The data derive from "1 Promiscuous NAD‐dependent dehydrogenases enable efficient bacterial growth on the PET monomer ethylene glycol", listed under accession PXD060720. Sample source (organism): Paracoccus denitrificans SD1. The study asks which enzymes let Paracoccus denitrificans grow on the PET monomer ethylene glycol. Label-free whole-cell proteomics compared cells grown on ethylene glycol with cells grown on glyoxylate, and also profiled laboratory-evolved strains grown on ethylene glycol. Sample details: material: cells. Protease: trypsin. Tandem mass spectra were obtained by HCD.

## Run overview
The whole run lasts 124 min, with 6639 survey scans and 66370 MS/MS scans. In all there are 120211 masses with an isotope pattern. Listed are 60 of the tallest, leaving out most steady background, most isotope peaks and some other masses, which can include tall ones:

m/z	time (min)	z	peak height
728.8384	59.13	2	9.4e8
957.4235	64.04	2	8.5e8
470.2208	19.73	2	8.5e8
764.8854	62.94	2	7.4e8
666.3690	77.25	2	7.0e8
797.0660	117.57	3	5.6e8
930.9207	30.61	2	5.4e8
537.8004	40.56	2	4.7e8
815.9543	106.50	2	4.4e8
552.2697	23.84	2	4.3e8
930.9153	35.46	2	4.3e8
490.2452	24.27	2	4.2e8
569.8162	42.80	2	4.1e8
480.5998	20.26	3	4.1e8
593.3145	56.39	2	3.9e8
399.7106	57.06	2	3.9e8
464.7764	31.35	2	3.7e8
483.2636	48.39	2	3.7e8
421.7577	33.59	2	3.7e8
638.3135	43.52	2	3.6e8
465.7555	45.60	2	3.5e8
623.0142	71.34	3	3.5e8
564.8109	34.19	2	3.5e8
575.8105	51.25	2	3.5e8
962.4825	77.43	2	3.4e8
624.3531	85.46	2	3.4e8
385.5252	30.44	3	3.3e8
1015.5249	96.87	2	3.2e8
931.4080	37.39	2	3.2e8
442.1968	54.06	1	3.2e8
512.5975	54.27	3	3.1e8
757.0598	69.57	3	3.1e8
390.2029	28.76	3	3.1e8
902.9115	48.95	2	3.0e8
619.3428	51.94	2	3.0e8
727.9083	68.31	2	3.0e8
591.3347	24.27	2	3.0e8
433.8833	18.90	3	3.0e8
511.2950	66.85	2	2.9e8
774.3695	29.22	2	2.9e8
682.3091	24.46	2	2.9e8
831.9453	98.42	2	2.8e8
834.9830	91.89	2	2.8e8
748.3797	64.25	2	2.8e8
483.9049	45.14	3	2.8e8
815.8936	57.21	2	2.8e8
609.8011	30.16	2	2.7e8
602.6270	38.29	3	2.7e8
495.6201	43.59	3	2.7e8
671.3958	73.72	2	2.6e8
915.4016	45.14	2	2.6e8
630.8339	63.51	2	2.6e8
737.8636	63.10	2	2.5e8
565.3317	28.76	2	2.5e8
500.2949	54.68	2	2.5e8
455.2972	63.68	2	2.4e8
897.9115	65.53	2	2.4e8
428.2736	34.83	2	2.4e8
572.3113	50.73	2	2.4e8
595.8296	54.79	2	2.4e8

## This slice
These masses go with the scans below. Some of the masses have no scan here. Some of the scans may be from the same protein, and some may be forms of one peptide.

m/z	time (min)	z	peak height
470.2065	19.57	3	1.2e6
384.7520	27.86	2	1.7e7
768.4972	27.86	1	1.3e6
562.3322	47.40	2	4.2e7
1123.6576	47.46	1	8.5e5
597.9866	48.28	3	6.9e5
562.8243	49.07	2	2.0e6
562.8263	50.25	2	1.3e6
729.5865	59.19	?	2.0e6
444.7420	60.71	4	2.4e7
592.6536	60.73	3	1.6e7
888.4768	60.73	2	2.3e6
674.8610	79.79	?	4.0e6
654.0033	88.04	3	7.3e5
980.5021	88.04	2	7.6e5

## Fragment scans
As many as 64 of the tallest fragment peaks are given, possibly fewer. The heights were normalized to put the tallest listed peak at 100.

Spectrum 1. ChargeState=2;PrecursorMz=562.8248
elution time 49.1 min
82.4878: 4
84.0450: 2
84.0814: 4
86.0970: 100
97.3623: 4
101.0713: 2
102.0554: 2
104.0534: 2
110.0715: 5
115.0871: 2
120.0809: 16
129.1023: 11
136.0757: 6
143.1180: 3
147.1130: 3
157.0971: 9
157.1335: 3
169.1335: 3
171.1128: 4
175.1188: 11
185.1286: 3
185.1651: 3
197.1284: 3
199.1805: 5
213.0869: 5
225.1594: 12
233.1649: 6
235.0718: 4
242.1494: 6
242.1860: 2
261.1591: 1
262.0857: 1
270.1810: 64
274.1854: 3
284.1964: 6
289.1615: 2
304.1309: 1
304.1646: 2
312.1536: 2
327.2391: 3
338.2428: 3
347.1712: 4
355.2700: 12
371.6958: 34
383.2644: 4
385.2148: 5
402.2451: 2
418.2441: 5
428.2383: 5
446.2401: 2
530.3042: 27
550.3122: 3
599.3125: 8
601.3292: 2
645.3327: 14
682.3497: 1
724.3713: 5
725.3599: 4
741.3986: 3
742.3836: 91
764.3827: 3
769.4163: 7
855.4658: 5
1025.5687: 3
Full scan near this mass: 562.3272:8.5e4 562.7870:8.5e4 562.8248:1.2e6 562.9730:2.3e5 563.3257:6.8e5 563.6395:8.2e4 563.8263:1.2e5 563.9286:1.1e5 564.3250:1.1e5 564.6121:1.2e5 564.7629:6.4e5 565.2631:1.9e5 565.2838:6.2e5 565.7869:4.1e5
Fragment assignments: 175.1188 (y1) | 289.1615 (y2) | 402.2451 (y3) | 530.3042 (y4) | 645.3327 (y5) | 742.3836 (y6) | 371.6958 (y6 2+) | 855.4658 (y7) | 428.2383 (y7 2+) | 1025.5687 (y9) | 157.0971 (b2) | 270.1810 (b3) | 383.2644 (b4) | 385.2148 (y3-NH3) | 725.3599 (y6-NH3) | 129.1023 (a2) | 242.1860 (a3) | 355.2700 (a4) | 143.1180 (int. GL-CO) | 171.1128 (int. GL) | 213.0869 (int. PN(+0.98)) | 242.1494 (int. QI) | 284.1964 (int. GLL) | 84.0450 (imm Q-NH3) | 86.0970 (imm L/I) | 101.0713 (imm Q)
First choice: VGLLPN(+0.98)QINR, probability 99%
Protein: Oligopeptide/dipeptide ABC transporter, ATPase subunit (Pden_1324, A1B1N5)

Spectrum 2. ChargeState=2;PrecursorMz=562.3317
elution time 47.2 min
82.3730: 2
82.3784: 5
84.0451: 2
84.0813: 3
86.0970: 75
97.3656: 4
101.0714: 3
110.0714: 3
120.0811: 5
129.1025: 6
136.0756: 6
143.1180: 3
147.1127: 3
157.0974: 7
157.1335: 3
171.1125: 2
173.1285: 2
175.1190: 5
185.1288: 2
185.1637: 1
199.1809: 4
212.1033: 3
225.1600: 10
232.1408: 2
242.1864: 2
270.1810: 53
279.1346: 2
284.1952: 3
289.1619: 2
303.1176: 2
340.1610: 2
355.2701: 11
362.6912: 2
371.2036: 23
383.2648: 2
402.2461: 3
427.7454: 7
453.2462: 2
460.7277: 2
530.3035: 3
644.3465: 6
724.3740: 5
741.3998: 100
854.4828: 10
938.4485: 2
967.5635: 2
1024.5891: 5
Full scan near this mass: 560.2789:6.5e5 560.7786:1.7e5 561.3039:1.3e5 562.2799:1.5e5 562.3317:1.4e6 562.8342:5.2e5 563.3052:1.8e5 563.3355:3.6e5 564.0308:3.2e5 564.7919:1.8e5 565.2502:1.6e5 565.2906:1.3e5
Compared with scan 1, this peptide measures about 0.99 Da lighter. The peaks in common include that scan's b2, b3, b4, y1, y2, y3 and y4. Moved by the same mass, divided by the ion's charge: that scan's y5 to 644.3465, y6 to 741.3998, y6 2+ to 371.2036, y7 to 854.4828, y7 2+ to 427.7454.
Fragment assignments: 175.1190 (y1) | 289.1619 (y2) | 402.2461 (y3) | 530.3035 (y4) | 644.3465 (y5) | 741.3998 (y6) | 371.2036 (y6 2+) | 854.4828 (y7) | 427.7454 (y7 2+) | 967.5635 (y8) | 1024.5891 (y9) | 157.0974 (b2) | 270.1810 (b3) | 383.2648 (b4) | 724.3740 (y6-NH3) | 362.6912 (y6-NH3 2+) | 129.1025 (a2) | 242.1864 (a3) | 355.2701 (a4) | 143.1180 (int. GL-CO) | 171.1125 (int. GL) | 212.1033 (int. PN) | 284.1952 (int. GLL) | 340.1610 (int. PNQ) | 453.2462 (int. LPNQ) | 84.0451 (imm Q-NH3) | 86.0970 (imm L/I) | 101.0714 (imm Q)
First choice: VGLLPNQINR, probability 99%
Protein: Oligopeptide/dipeptide ABC transporter, ATPase subunit (Pden_1324, A1B1N5)

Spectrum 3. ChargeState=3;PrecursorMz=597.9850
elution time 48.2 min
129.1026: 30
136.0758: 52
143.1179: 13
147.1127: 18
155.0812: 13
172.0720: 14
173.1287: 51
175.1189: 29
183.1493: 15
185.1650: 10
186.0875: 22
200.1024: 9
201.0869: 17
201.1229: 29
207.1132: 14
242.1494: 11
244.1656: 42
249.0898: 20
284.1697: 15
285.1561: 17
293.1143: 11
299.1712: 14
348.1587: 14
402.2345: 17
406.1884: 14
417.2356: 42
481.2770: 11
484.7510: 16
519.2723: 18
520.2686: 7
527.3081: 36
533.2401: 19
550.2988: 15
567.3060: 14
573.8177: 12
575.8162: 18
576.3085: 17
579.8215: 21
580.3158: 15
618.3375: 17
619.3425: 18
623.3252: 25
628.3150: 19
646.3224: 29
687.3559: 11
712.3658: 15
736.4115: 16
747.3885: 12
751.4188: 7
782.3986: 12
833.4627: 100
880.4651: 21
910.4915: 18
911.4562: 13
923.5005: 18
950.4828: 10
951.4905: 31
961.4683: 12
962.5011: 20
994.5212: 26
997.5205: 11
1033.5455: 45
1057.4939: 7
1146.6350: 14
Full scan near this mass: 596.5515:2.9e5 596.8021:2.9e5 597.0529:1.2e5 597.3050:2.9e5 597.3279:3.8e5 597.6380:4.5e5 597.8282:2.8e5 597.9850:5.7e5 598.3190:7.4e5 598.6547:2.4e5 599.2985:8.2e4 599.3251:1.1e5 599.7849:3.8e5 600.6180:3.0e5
Fragment assignments: 147.1127 (y1) | 284.1697 (y2) | 623.3252 (y5) | 736.4115 (y6) | 833.4627 (y7) | 417.2356 (y7 2+) | 962.5011 (y8) | 1033.5455 (y9) | 1146.6350 (y10) | 573.8177 (y10 2+) | 249.0898 (b2) | 348.1587 (b3) | 533.2401 (b5) | 646.3224 (b6) | 129.1026 (y1-H2O) | 628.3150 (b6-H2O) | 285.1561 (int. VGQ) | 299.1712 (int. GQI) | 550.2988 (int. PLTTH) | 687.3559 (int. PLTTHH)
First choice: M(+15.99)TVGQIIAEPLTTHHK, probability 99%
Protein: Oligopeptide/dipeptide ABC transporter, ATPase subunit (Pden_1324, A1B1N5)

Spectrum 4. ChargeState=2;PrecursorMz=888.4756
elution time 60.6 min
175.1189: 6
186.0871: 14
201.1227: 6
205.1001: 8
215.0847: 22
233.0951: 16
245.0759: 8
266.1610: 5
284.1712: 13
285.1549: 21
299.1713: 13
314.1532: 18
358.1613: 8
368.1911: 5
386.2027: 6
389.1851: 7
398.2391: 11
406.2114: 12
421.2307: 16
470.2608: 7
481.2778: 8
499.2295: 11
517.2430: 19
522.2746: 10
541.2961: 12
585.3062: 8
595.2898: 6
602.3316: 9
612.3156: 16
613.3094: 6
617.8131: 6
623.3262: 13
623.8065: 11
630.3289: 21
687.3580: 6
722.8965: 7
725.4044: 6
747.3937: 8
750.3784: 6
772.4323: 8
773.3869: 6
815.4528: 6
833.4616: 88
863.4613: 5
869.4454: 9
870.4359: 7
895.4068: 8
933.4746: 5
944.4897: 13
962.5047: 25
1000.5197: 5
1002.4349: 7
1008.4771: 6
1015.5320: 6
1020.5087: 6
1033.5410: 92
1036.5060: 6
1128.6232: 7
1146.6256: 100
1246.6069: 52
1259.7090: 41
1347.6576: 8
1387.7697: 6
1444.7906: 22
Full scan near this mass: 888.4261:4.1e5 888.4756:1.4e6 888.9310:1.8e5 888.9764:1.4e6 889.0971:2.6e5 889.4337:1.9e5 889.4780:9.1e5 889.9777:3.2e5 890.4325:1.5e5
Compared with scan 3, the neutral mass is about 16.00 Da lighter. The peaks in common include that scan's y2, y5, y7, y8, y9 and y10. Shifted by that mass: scan 3's b2 to 233.0951, b5 to 517.2430, b6 to 630.3289.
Fragment assignments: 284.1712 (y2) | 421.2307 (y3) | 522.2746 (y4) | 623.3262 (y5) | 833.4616 (y7) | 962.5047 (y8) | 1033.5410 (y9) | 1146.6256 (y10) | 1259.7090 (y11) | 1387.7697 (y12) | 1444.7906 (y13) | 722.8965 (y13 2+) | 772.4323 (y14 2+) | 233.0951 (b2) | 389.1851 (b4) | 517.2430 (b5) | 630.3289 (b6) | 266.1610 (y2-H2O) | 815.4528 (y7-H2O) | 944.4897 (y8-H2O) | 1015.5320 (y9-H2O) | 1128.6232 (y10-H2O) | 215.0847 (b2-H2O) | 314.1532 (b3-H2O) | 499.2295 (b5-H2O) | 612.3156 (b6-H2O) | 725.4044 (b7-H2O) | 205.1001 (a2) | 602.3316 (a6) | 186.0871 (int. GQ) | 201.1227 (int. TV) | 285.1549 (int. VGQ) | 299.1713 (int. GQI) | 386.2027 (int. TVGQ) | 398.2391 (int. VGQI) | 687.3580 (int. PLTTHH)
First choice: MTVGQIIAEPLTTHHK, probability 99%
Protein: Oligopeptide/dipeptide ABC transporter, ATPase subunit (Pden_1324, A1B1N5)

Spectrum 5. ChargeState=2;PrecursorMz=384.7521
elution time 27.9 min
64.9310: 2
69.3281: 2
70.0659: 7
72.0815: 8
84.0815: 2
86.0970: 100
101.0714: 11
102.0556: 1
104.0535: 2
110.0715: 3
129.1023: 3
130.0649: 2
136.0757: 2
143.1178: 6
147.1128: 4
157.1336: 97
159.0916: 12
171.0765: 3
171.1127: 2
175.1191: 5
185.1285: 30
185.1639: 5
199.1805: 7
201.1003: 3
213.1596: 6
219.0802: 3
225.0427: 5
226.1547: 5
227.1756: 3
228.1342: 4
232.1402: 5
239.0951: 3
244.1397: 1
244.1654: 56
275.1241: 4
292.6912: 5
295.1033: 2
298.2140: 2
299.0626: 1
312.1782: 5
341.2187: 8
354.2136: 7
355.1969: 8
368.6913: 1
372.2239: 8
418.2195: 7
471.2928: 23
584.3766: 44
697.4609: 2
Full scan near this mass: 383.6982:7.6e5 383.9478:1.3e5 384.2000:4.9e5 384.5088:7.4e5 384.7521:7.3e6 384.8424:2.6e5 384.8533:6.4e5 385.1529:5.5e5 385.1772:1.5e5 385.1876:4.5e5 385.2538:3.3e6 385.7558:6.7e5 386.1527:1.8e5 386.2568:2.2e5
Fragment assignments: 147.1128 (y1) | 244.1654 (y2) | 372.2239 (y3) | 471.2928 (y4) | 584.3766 (y5) | 292.6912 (y5 2+) | 697.4609 (y6) | 185.1285 (b2) | 298.2140 (b3) | 129.1023 (y1-H2O) | 226.1547 (y2-H2O) | 354.2136 (y3-H2O) | 355.1969 (y3-NH3) | 157.1336 (a2) | 185.1639 (int. IV-CO) | 199.1805 (int. LI-CO) | 213.1596 (int. IV) | 227.1756 (int. LI) | 228.1342 (int. VQ) | 341.2187 (int. IVQ) | 70.0659 (imm P) | 72.0815 (imm V) | 84.0815 (imm K-NH3) | 86.0970 (imm L/I) | 101.0714 (imm Q)
First choice: ALIVQPK, probability 99%
Protein: Oligopeptide/dipeptide ABC transporter, ATPase subunit (Pden_1324, A1B1N5)

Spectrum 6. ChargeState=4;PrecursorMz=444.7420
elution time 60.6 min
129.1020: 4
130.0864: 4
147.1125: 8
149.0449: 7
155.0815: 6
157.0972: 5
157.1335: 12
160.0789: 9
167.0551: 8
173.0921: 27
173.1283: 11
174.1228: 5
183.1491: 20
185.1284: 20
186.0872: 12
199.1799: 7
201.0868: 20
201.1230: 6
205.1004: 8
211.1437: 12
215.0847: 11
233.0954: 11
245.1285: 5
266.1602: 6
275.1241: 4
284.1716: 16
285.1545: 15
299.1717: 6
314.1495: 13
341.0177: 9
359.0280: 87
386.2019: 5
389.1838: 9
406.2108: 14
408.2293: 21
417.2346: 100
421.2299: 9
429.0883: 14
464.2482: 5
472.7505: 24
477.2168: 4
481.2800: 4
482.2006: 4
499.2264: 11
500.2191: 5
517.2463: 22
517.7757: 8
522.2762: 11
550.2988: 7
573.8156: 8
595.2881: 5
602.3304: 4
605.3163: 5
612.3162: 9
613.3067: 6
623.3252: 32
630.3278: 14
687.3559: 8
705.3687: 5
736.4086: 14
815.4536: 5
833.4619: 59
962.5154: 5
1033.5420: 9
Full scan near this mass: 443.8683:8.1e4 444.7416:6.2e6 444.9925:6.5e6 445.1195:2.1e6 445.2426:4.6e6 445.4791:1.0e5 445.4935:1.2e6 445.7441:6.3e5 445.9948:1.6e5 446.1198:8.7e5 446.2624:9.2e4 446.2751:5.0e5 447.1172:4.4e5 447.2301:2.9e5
The same neutral mass as scan 4, in a different charge state and at about the same time. Recurring here: that scan's b5, b6, y2, y3, y4, y5, y7 and y9.
Fragment assignments: 147.1125 (y1) | 284.1716 (y2) | 421.2299 (y3) | 522.2762 (y4) | 623.3252 (y5) | 736.4086 (y6) | 833.4619 (y7) | 417.2346 (y7 2+) | 1033.5420 (y9) | 573.8156 (y10 2+) | 233.0954 (b2) | 389.1838 (b4) | 517.2463 (b5) | 630.3278 (b6) | 129.1020 (y1-H2O) | 130.0864 (y1-NH3) | 266.1602 (y2-H2O) | 605.3163 (y5-H2O) | 815.4536 (y7-H2O) | 408.2293 (y7-H2O 2+) | 472.7505 (y8-H2O 2+) | 215.0847 (b2-H2O) | 314.1495 (b3-H2O) | 500.2191 (b5-NH3) | 612.3162 (b6-H2O) | 613.3067 (b6-NH3) | 205.1004 (a2) | 602.3304 (a6) | 157.0972 (int. VG) | 157.1335 (int. IA-CO) | 173.0921 (int. AE-CO) | 173.1283 (int. TV-CO) | 183.1491 (int. PL-CO) | 185.1284 (int. IA) | 186.0872 (int. GQ) | 201.0868 (int. AE) | 201.1230 (int. TV) | 211.1437 (int. PL) | 275.1241 (int. HH) | 285.1545 (int. VGQ) | 299.1717 (int. GQI) | 386.2019 (int. TVGQ) | 477.2168 (int. TTHH) | 550.2988 (int. PLTTH) | 687.3559 (int. PLTTHH)
First choice: MTVGQIIAEPLTTHHK, probability 99%
Protein: Oligopeptide/dipeptide ABC transporter, ATPase subunit (Pden_1324, A1B1N5)

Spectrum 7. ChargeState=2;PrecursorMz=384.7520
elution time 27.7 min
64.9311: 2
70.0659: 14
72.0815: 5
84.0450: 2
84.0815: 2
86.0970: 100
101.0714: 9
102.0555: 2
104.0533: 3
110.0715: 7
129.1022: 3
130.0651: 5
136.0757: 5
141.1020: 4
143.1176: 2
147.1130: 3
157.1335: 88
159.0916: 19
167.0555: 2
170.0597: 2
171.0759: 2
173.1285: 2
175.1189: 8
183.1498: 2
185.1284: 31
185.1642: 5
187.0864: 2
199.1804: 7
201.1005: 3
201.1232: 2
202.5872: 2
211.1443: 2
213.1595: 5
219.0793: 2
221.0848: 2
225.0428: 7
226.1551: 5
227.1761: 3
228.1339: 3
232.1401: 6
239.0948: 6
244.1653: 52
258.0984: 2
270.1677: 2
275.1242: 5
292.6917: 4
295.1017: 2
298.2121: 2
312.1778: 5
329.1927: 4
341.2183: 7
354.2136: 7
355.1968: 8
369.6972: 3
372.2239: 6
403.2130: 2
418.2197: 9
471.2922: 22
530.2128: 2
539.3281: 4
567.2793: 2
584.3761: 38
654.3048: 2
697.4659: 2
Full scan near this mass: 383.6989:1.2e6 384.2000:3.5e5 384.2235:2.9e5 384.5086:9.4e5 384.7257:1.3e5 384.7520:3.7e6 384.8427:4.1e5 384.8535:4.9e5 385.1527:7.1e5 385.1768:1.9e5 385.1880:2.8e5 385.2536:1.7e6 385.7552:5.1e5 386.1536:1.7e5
Same precursor as scan 5 and at about the same time. The peaks in common include that scan's b3, y1, y2, y3, y4, y5, y5 2+ and y6.
Fragment assignments: 147.1130 (y1) | 244.1653 (y2) | 372.2239 (y3) | 471.2922 (y4) | 584.3761 (y5) | 292.6917 (y5 2+) | 697.4659 (y6) | 185.1284 (b2) | 298.2121 (b3) | 129.1022 (y1-H2O) | 226.1551 (y2-H2O) | 354.2136 (y3-H2O) | 355.1968 (y3-NH3) | 157.1335 (a2) | 185.1642 (int. IV-CO) | 199.1804 (int. LI-CO) | 213.1595 (int. IV) | 227.1761 (int. LI) | 228.1339 (int. VQ) | 341.2183 (int. IVQ) | 70.0659 (imm P) | 72.0815 (imm V) | 84.0450 (imm Q-NH3) | 84.0815 (imm K-NH3) | 86.0970 (imm L/I) | 101.0714 (imm Q)
First choice: ALIVQPK, probability 99%
Protein: Oligopeptide/dipeptide ABC transporter, ATPase subunit (Pden_1324, A1B1N5)

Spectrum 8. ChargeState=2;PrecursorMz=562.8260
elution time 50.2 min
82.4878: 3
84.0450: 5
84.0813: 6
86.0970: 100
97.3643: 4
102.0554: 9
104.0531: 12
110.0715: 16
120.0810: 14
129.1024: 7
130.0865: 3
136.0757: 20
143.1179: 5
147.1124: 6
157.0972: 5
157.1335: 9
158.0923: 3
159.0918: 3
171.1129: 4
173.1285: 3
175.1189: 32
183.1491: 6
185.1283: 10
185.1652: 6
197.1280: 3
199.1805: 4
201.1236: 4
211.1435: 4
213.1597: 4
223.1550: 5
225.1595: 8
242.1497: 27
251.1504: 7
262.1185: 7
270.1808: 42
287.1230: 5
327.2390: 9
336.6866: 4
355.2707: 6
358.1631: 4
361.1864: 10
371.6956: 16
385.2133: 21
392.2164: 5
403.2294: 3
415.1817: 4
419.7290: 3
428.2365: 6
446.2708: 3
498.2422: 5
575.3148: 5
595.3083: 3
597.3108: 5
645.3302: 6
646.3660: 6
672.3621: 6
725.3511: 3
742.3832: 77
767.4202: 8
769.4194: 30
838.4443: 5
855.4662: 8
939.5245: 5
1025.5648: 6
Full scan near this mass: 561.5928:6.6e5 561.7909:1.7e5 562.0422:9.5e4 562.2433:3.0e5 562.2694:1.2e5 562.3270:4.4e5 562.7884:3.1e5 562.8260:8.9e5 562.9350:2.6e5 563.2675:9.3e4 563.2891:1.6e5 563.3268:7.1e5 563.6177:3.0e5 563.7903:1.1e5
Same precursor as scan 1. A modification may sit on another residue here, which would move the fragments between the two sites. Recurring here: scan 1's b3, y1, y5, y6, y6 2+, y7, y7 2+ and y9.
Fragment assignments: 175.1189 (y1) | 403.2294 (y3) | 645.3302 (y5) | 742.3832 (y6) | 371.6956 (y6 2+) | 855.4662 (y7) | 428.2365 (y7 2+) | 1025.5648 (y9) | 157.0972 (b2) | 270.1808 (b3) | 158.0923 (y1-NH3) | 725.3511 (y6-NH3) | 838.4443 (y7-NH3) | 129.1024 (a2) | 143.1179 (int. GL-CO) | 171.1129 (int. GL) | 183.1491 (int. LP-CO) | 211.1435 (int. LP) | 242.1497 (int. QI) | 84.0450 (imm Q-NH3) | 86.0970 (imm L/I)
First choice: VGLLPNQIN(+0.98)R, probability 95%
Protein: Oligopeptide/dipeptide ABC transporter, ATPase subunit (Pden_1324, A1B1N5)

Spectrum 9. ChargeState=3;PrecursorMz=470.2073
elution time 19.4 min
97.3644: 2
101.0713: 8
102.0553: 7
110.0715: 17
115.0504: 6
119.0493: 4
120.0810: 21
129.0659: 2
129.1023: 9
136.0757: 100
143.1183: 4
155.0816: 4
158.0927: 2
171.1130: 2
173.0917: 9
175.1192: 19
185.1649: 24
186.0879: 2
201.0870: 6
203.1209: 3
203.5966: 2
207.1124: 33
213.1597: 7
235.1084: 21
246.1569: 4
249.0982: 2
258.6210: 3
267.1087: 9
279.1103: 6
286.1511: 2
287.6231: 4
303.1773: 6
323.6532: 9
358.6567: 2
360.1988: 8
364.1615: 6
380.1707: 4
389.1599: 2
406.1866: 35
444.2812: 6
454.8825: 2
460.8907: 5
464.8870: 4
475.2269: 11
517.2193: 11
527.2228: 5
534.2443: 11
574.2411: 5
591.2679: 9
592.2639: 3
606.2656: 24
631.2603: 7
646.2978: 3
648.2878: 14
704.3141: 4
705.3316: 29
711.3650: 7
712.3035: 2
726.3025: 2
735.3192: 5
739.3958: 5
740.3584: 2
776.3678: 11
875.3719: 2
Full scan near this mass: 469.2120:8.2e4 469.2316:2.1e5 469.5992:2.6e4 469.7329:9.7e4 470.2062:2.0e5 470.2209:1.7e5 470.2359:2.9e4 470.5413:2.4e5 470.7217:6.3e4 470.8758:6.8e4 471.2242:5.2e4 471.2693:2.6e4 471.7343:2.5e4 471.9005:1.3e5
Fragment assignments: 175.1192 (y1) | 303.1773 (y2) | 406.1866 (y3) | 203.5966 (y3 2+) | 534.2443 (y4) | 591.2679 (y5) | 648.2878 (y6) | 735.3192 (y7) | 527.2228 (b4) | 875.3719 (b8) | 158.0927 (y1-NH3) | 286.1511 (y2-NH3) | 389.1599 (y3-NH3) | 517.2193 (y4-NH3) | 574.2411 (y5-NH3) | 287.6231 (y5-NH3 2+) | 631.2603 (y6-NH3) | 380.1707 (b3-H2O) | 115.0504 (int. GG) | 186.0879 (int. GQ) | 249.0982 (int. HE-H2O) | 267.1087 (int. HE) | 364.1615 (int. PHE) | 101.0713 (imm Q) | 102.0553 (imm E) | 110.0715 (imm H) | 120.0810 (imm F) | 136.0757 (imm Y)
First choice: YPHEFSGGQCQR, probability 90%
Protein: Oligopeptide/dipeptide ABC transporter, ATPase subunit (Pden_1324, A1B1N5)
Likely also present: YAVMDNAR (2+), giving 235.1084 (b2) | 246.1569 (y2) | 360.1988 (y3) | 475.2269 (y4) | 606.2656 (y5) | 705.3316 (y6) | 776.3678 (y7)

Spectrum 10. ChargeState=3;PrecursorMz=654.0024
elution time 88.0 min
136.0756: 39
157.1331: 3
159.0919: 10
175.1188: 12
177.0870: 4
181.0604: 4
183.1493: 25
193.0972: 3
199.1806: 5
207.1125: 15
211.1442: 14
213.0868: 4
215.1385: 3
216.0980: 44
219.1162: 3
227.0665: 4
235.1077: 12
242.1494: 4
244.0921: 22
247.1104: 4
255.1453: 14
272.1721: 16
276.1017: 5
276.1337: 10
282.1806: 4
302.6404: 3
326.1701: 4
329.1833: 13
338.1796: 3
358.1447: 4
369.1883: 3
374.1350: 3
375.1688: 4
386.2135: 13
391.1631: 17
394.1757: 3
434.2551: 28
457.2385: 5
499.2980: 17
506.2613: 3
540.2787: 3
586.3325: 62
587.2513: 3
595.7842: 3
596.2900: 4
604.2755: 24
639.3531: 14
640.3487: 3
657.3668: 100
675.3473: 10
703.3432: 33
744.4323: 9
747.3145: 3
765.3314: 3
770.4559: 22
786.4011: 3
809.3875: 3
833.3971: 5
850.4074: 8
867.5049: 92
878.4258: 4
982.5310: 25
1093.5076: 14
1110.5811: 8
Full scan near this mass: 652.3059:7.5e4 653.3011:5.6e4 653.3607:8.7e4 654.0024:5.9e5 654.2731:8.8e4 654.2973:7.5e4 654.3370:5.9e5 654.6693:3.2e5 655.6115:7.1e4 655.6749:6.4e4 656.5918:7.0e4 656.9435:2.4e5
Fragment assignments: 175.1188 (y1) | 272.1721 (y2) | 386.2135 (y3) | 499.2980 (y4) | 586.3325 (y5) | 657.3668 (y6) | 770.4559 (y7) | 867.5049 (y8) | 434.2551 (y8 2+) | 982.5310 (y9) | 1110.5811 (y10) | 216.0980 (b2) | 329.1833 (b3) | 457.2385 (b4) | 604.2755 (b5) | 703.3432 (b6) | 850.4074 (b7) | 1093.5076 (b9) | 255.1453 (y2-NH3) | 369.1883 (y3-NH3) | 639.3531 (y6-H2O) | 540.2787 (b5-CH4SO) | 587.2513 (b5-NH3) | 675.3473 (a6) | 183.1493 (int. PL-CO) | 211.1442 (int. PL) | 213.0868 (int. DP) | 219.1162 (int. M(+15.99)V-CO) | 242.1494 (int. QI) | 244.0921 (int. QD) | 247.1104 (int. M(+15.99)V) | 276.1017 (int. QM(+15.99)) | 276.1337 (int. FQ) | 282.1806 (int. PLA) | 326.1701 (int. DPL) | 375.1688 (int. QM(+15.99)V) | 391.1631 (int. FQD)
First choice: SQIQM(+15.99)VFQDPLASLNPR, probability 99%
Protein: Oligopeptide/dipeptide ABC transporter, ATPase subunit (Pden_1324, A1B1N5)

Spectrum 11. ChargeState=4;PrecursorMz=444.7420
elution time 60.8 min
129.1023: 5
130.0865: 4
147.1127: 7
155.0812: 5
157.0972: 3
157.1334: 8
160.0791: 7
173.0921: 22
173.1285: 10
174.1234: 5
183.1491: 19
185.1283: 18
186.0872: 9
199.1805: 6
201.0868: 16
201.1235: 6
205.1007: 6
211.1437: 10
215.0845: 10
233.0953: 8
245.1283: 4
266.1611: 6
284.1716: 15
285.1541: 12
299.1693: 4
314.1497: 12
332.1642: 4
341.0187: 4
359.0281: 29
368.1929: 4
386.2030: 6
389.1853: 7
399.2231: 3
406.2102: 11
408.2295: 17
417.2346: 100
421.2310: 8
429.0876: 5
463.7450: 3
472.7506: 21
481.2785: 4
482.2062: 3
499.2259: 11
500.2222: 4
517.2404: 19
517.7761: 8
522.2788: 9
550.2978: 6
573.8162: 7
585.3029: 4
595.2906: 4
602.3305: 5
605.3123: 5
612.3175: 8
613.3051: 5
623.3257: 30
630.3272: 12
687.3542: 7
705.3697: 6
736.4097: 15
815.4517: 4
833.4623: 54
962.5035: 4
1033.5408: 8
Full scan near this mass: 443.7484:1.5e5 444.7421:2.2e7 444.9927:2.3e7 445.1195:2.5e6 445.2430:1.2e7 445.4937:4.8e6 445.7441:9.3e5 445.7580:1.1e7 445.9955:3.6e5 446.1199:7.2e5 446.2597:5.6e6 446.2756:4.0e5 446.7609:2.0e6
The same precursor as scan 6 and at about the same time. Recurring here: that scan's y3, y4, y5, y6, y7, y7 2+, y9 and y10 2+.
Fragment assignments: 147.1127 (y1) | 284.1716 (y2) | 421.2310 (y3) | 522.2788 (y4) | 623.3257 (y5) | 736.4097 (y6) | 833.4623 (y7) | 417.2346 (y7 2+) | 962.5035 (y8) | 1033.5408 (y9) | 573.8162 (y10 2+) | 233.0953 (b2) | 332.1642 (b3) | 389.1853 (b4) | 517.2404 (b5) | 630.3272 (b6) | 129.1023 (y1-H2O) | 130.0865 (y1-NH3) | 266.1611 (y2-H2O) | 605.3123 (y5-H2O) | 815.4517 (y7-H2O) | 408.2295 (y7-H2O 2+) | 472.7506 (y8-H2O 2+) | 215.0845 (b2-H2O) | 314.1497 (b3-H2O) | 500.2222 (b5-NH3) | 612.3175 (b6-H2O) | 613.3051 (b6-NH3) | 205.1007 (a2) | 602.3305 (a6) | 157.0972 (int. VG) | 157.1334 (int. IA-CO) | 173.0921 (int. AE-CO) | 173.1285 (int. TV-CO) | 183.1491 (int. PL-CO) | 185.1283 (int. IA) | 186.0872 (int. GQ) | 201.0868 (int. AE) | 201.1235 (int. TV) | 211.1437 (int. PL) | 285.1541 (int. VGQ) | 299.1693 (int. GQI) | 386.2030 (int. TVGQ) | 550.2978 (int. PLTTH) | 687.3542 (int. PLTTHH)
First choice: MTVGQIIAEPLTTHHK, probability 99%
Protein: Oligopeptide/dipeptide ABC transporter, ATPase subunit (Pden_1324, A1B1N5)

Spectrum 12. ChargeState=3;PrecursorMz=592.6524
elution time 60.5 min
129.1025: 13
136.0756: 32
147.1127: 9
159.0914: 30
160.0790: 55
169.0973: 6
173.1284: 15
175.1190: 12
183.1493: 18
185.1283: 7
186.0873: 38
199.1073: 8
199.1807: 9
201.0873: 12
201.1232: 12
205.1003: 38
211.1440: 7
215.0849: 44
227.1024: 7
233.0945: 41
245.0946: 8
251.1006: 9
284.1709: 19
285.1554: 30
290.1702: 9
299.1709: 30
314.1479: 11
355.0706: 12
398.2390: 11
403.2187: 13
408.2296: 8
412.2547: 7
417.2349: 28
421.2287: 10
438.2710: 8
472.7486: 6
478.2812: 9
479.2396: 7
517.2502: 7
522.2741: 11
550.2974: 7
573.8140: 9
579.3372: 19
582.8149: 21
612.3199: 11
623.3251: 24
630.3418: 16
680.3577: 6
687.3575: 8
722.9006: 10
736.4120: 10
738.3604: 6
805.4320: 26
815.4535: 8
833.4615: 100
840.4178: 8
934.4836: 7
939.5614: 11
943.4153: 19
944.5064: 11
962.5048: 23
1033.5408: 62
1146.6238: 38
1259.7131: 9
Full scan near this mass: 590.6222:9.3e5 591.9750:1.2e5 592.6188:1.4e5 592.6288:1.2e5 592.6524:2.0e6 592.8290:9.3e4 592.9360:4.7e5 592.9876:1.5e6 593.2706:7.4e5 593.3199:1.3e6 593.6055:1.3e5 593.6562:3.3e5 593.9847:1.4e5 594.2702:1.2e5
Same neutral mass as scan 4, in a different charge state and at about the same time. Shared peaks include that scan's y4, y5, y7, y8, y9, y10, y11 and y13 2+.
Fragment assignments: 147.1127 (y1) | 284.1709 (y2) | 421.2287 (y3) | 522.2741 (y4) | 623.3251 (y5) | 736.4120 (y6) | 833.4615 (y7) | 417.2349 (y7 2+) | 962.5048 (y8) | 1033.5408 (y9) | 1146.6238 (y10) | 573.8140 (y10 2+) | 1259.7131 (y11) | 722.9006 (y13 2+) | 233.0945 (b2) | 517.2502 (b5) | 129.1025 (y1-H2O) | 403.2187 (y3-H2O) | 815.4535 (y7-H2O) | 408.2296 (y7-H2O 2+) | 472.7486 (y8-H2O 2+) | 215.0849 (b2-H2O) | 314.1479 (b3-H2O) | 612.3199 (b6-H2O) | 205.1003 (a2) | 173.1284 (int. TV-CO) | 183.1493 (int. PL-CO) | 185.1283 (int. IA) | 186.0873 (int. GQ) | 199.1073 (int. EP-CO) | 201.0873 (int. AE) | 201.1232 (int. TV) | 211.1440 (int. PL) | 227.1024 (int. EP) | 285.1554 (int. VGQ) | 299.1709 (int. GQI) | 398.2390 (int. VGQI) | 412.2547 (int. GQII) | 550.2974 (int. PLTTH) | 687.3575 (int. PLTTHH)
First choice: MTVGQIIAEPLTTHHK, probability 99%
Protein: Oligopeptide/dipeptide ABC transporter, ATPase subunit (Pden_1324, A1B1N5)

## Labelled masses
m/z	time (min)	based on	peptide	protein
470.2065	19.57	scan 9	YPHEFSGGQCQR	Oligopeptide/dipeptide ABC transporter, ATPase subunit (A1B1N5)
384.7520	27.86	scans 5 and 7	ALIVQPK	Oligopeptide/dipeptide ABC transporter, ATPase subunit (A1B1N5)
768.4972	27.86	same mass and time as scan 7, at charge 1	ALIVQPK	Oligopeptide/dipeptide ABC transporter, ATPase subunit (A1B1N5)
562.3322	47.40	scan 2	VGLLPNQINR	Oligopeptide/dipeptide ABC transporter, ATPase subunit (A1B1N5)
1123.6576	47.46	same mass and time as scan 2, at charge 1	VGLLPNQINR	Oligopeptide/dipeptide ABC transporter, ATPase subunit (A1B1N5)
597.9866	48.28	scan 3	M(+15.99)TVGQIIAEPLTTHHK	Oligopeptide/dipeptide ABC transporter, ATPase subunit (A1B1N5)
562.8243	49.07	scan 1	VGLLPN(+0.98)QINR	Oligopeptide/dipeptide ABC transporter, ATPase subunit (A1B1N5)
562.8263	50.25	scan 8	VGLLPNQIN(+0.98)R	Oligopeptide/dipeptide ABC transporter, ATPase subunit (A1B1N5)
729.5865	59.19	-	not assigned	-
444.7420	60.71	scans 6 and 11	MTVGQIIAEPLTTHHK	Oligopeptide/dipeptide ABC transporter, ATPase subunit (A1B1N5)
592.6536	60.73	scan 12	MTVGQIIAEPLTTHHK	Oligopeptide/dipeptide ABC transporter, ATPase subunit (A1B1N5)
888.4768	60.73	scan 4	MTVGQIIAEPLTTHHK	Oligopeptide/dipeptide ABC transporter, ATPase subunit (A1B1N5)
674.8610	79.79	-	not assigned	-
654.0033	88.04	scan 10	SQIQM(+15.99)VFQDPLASLNPR	Oligopeptide/dipeptide ABC transporter, ATPase subunit (A1B1N5)
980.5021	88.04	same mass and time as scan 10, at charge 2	SQIQM(+15.99)VFQDPLASLNPR	Oligopeptide/dipeptide ABC transporter, ATPase subunit (A1B1N5)

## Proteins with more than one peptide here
- Scans 1, 2, 3, 4, 5, 6, 7, 8, 9, 10, 11 and 12: 5 peptides of Oligopeptide/dipeptide ABC transporter, ATPase subunit (Pden_1324, A1B1N5). These scans cover residues 96-128, 146-167 and 173-179 of its 337 residues.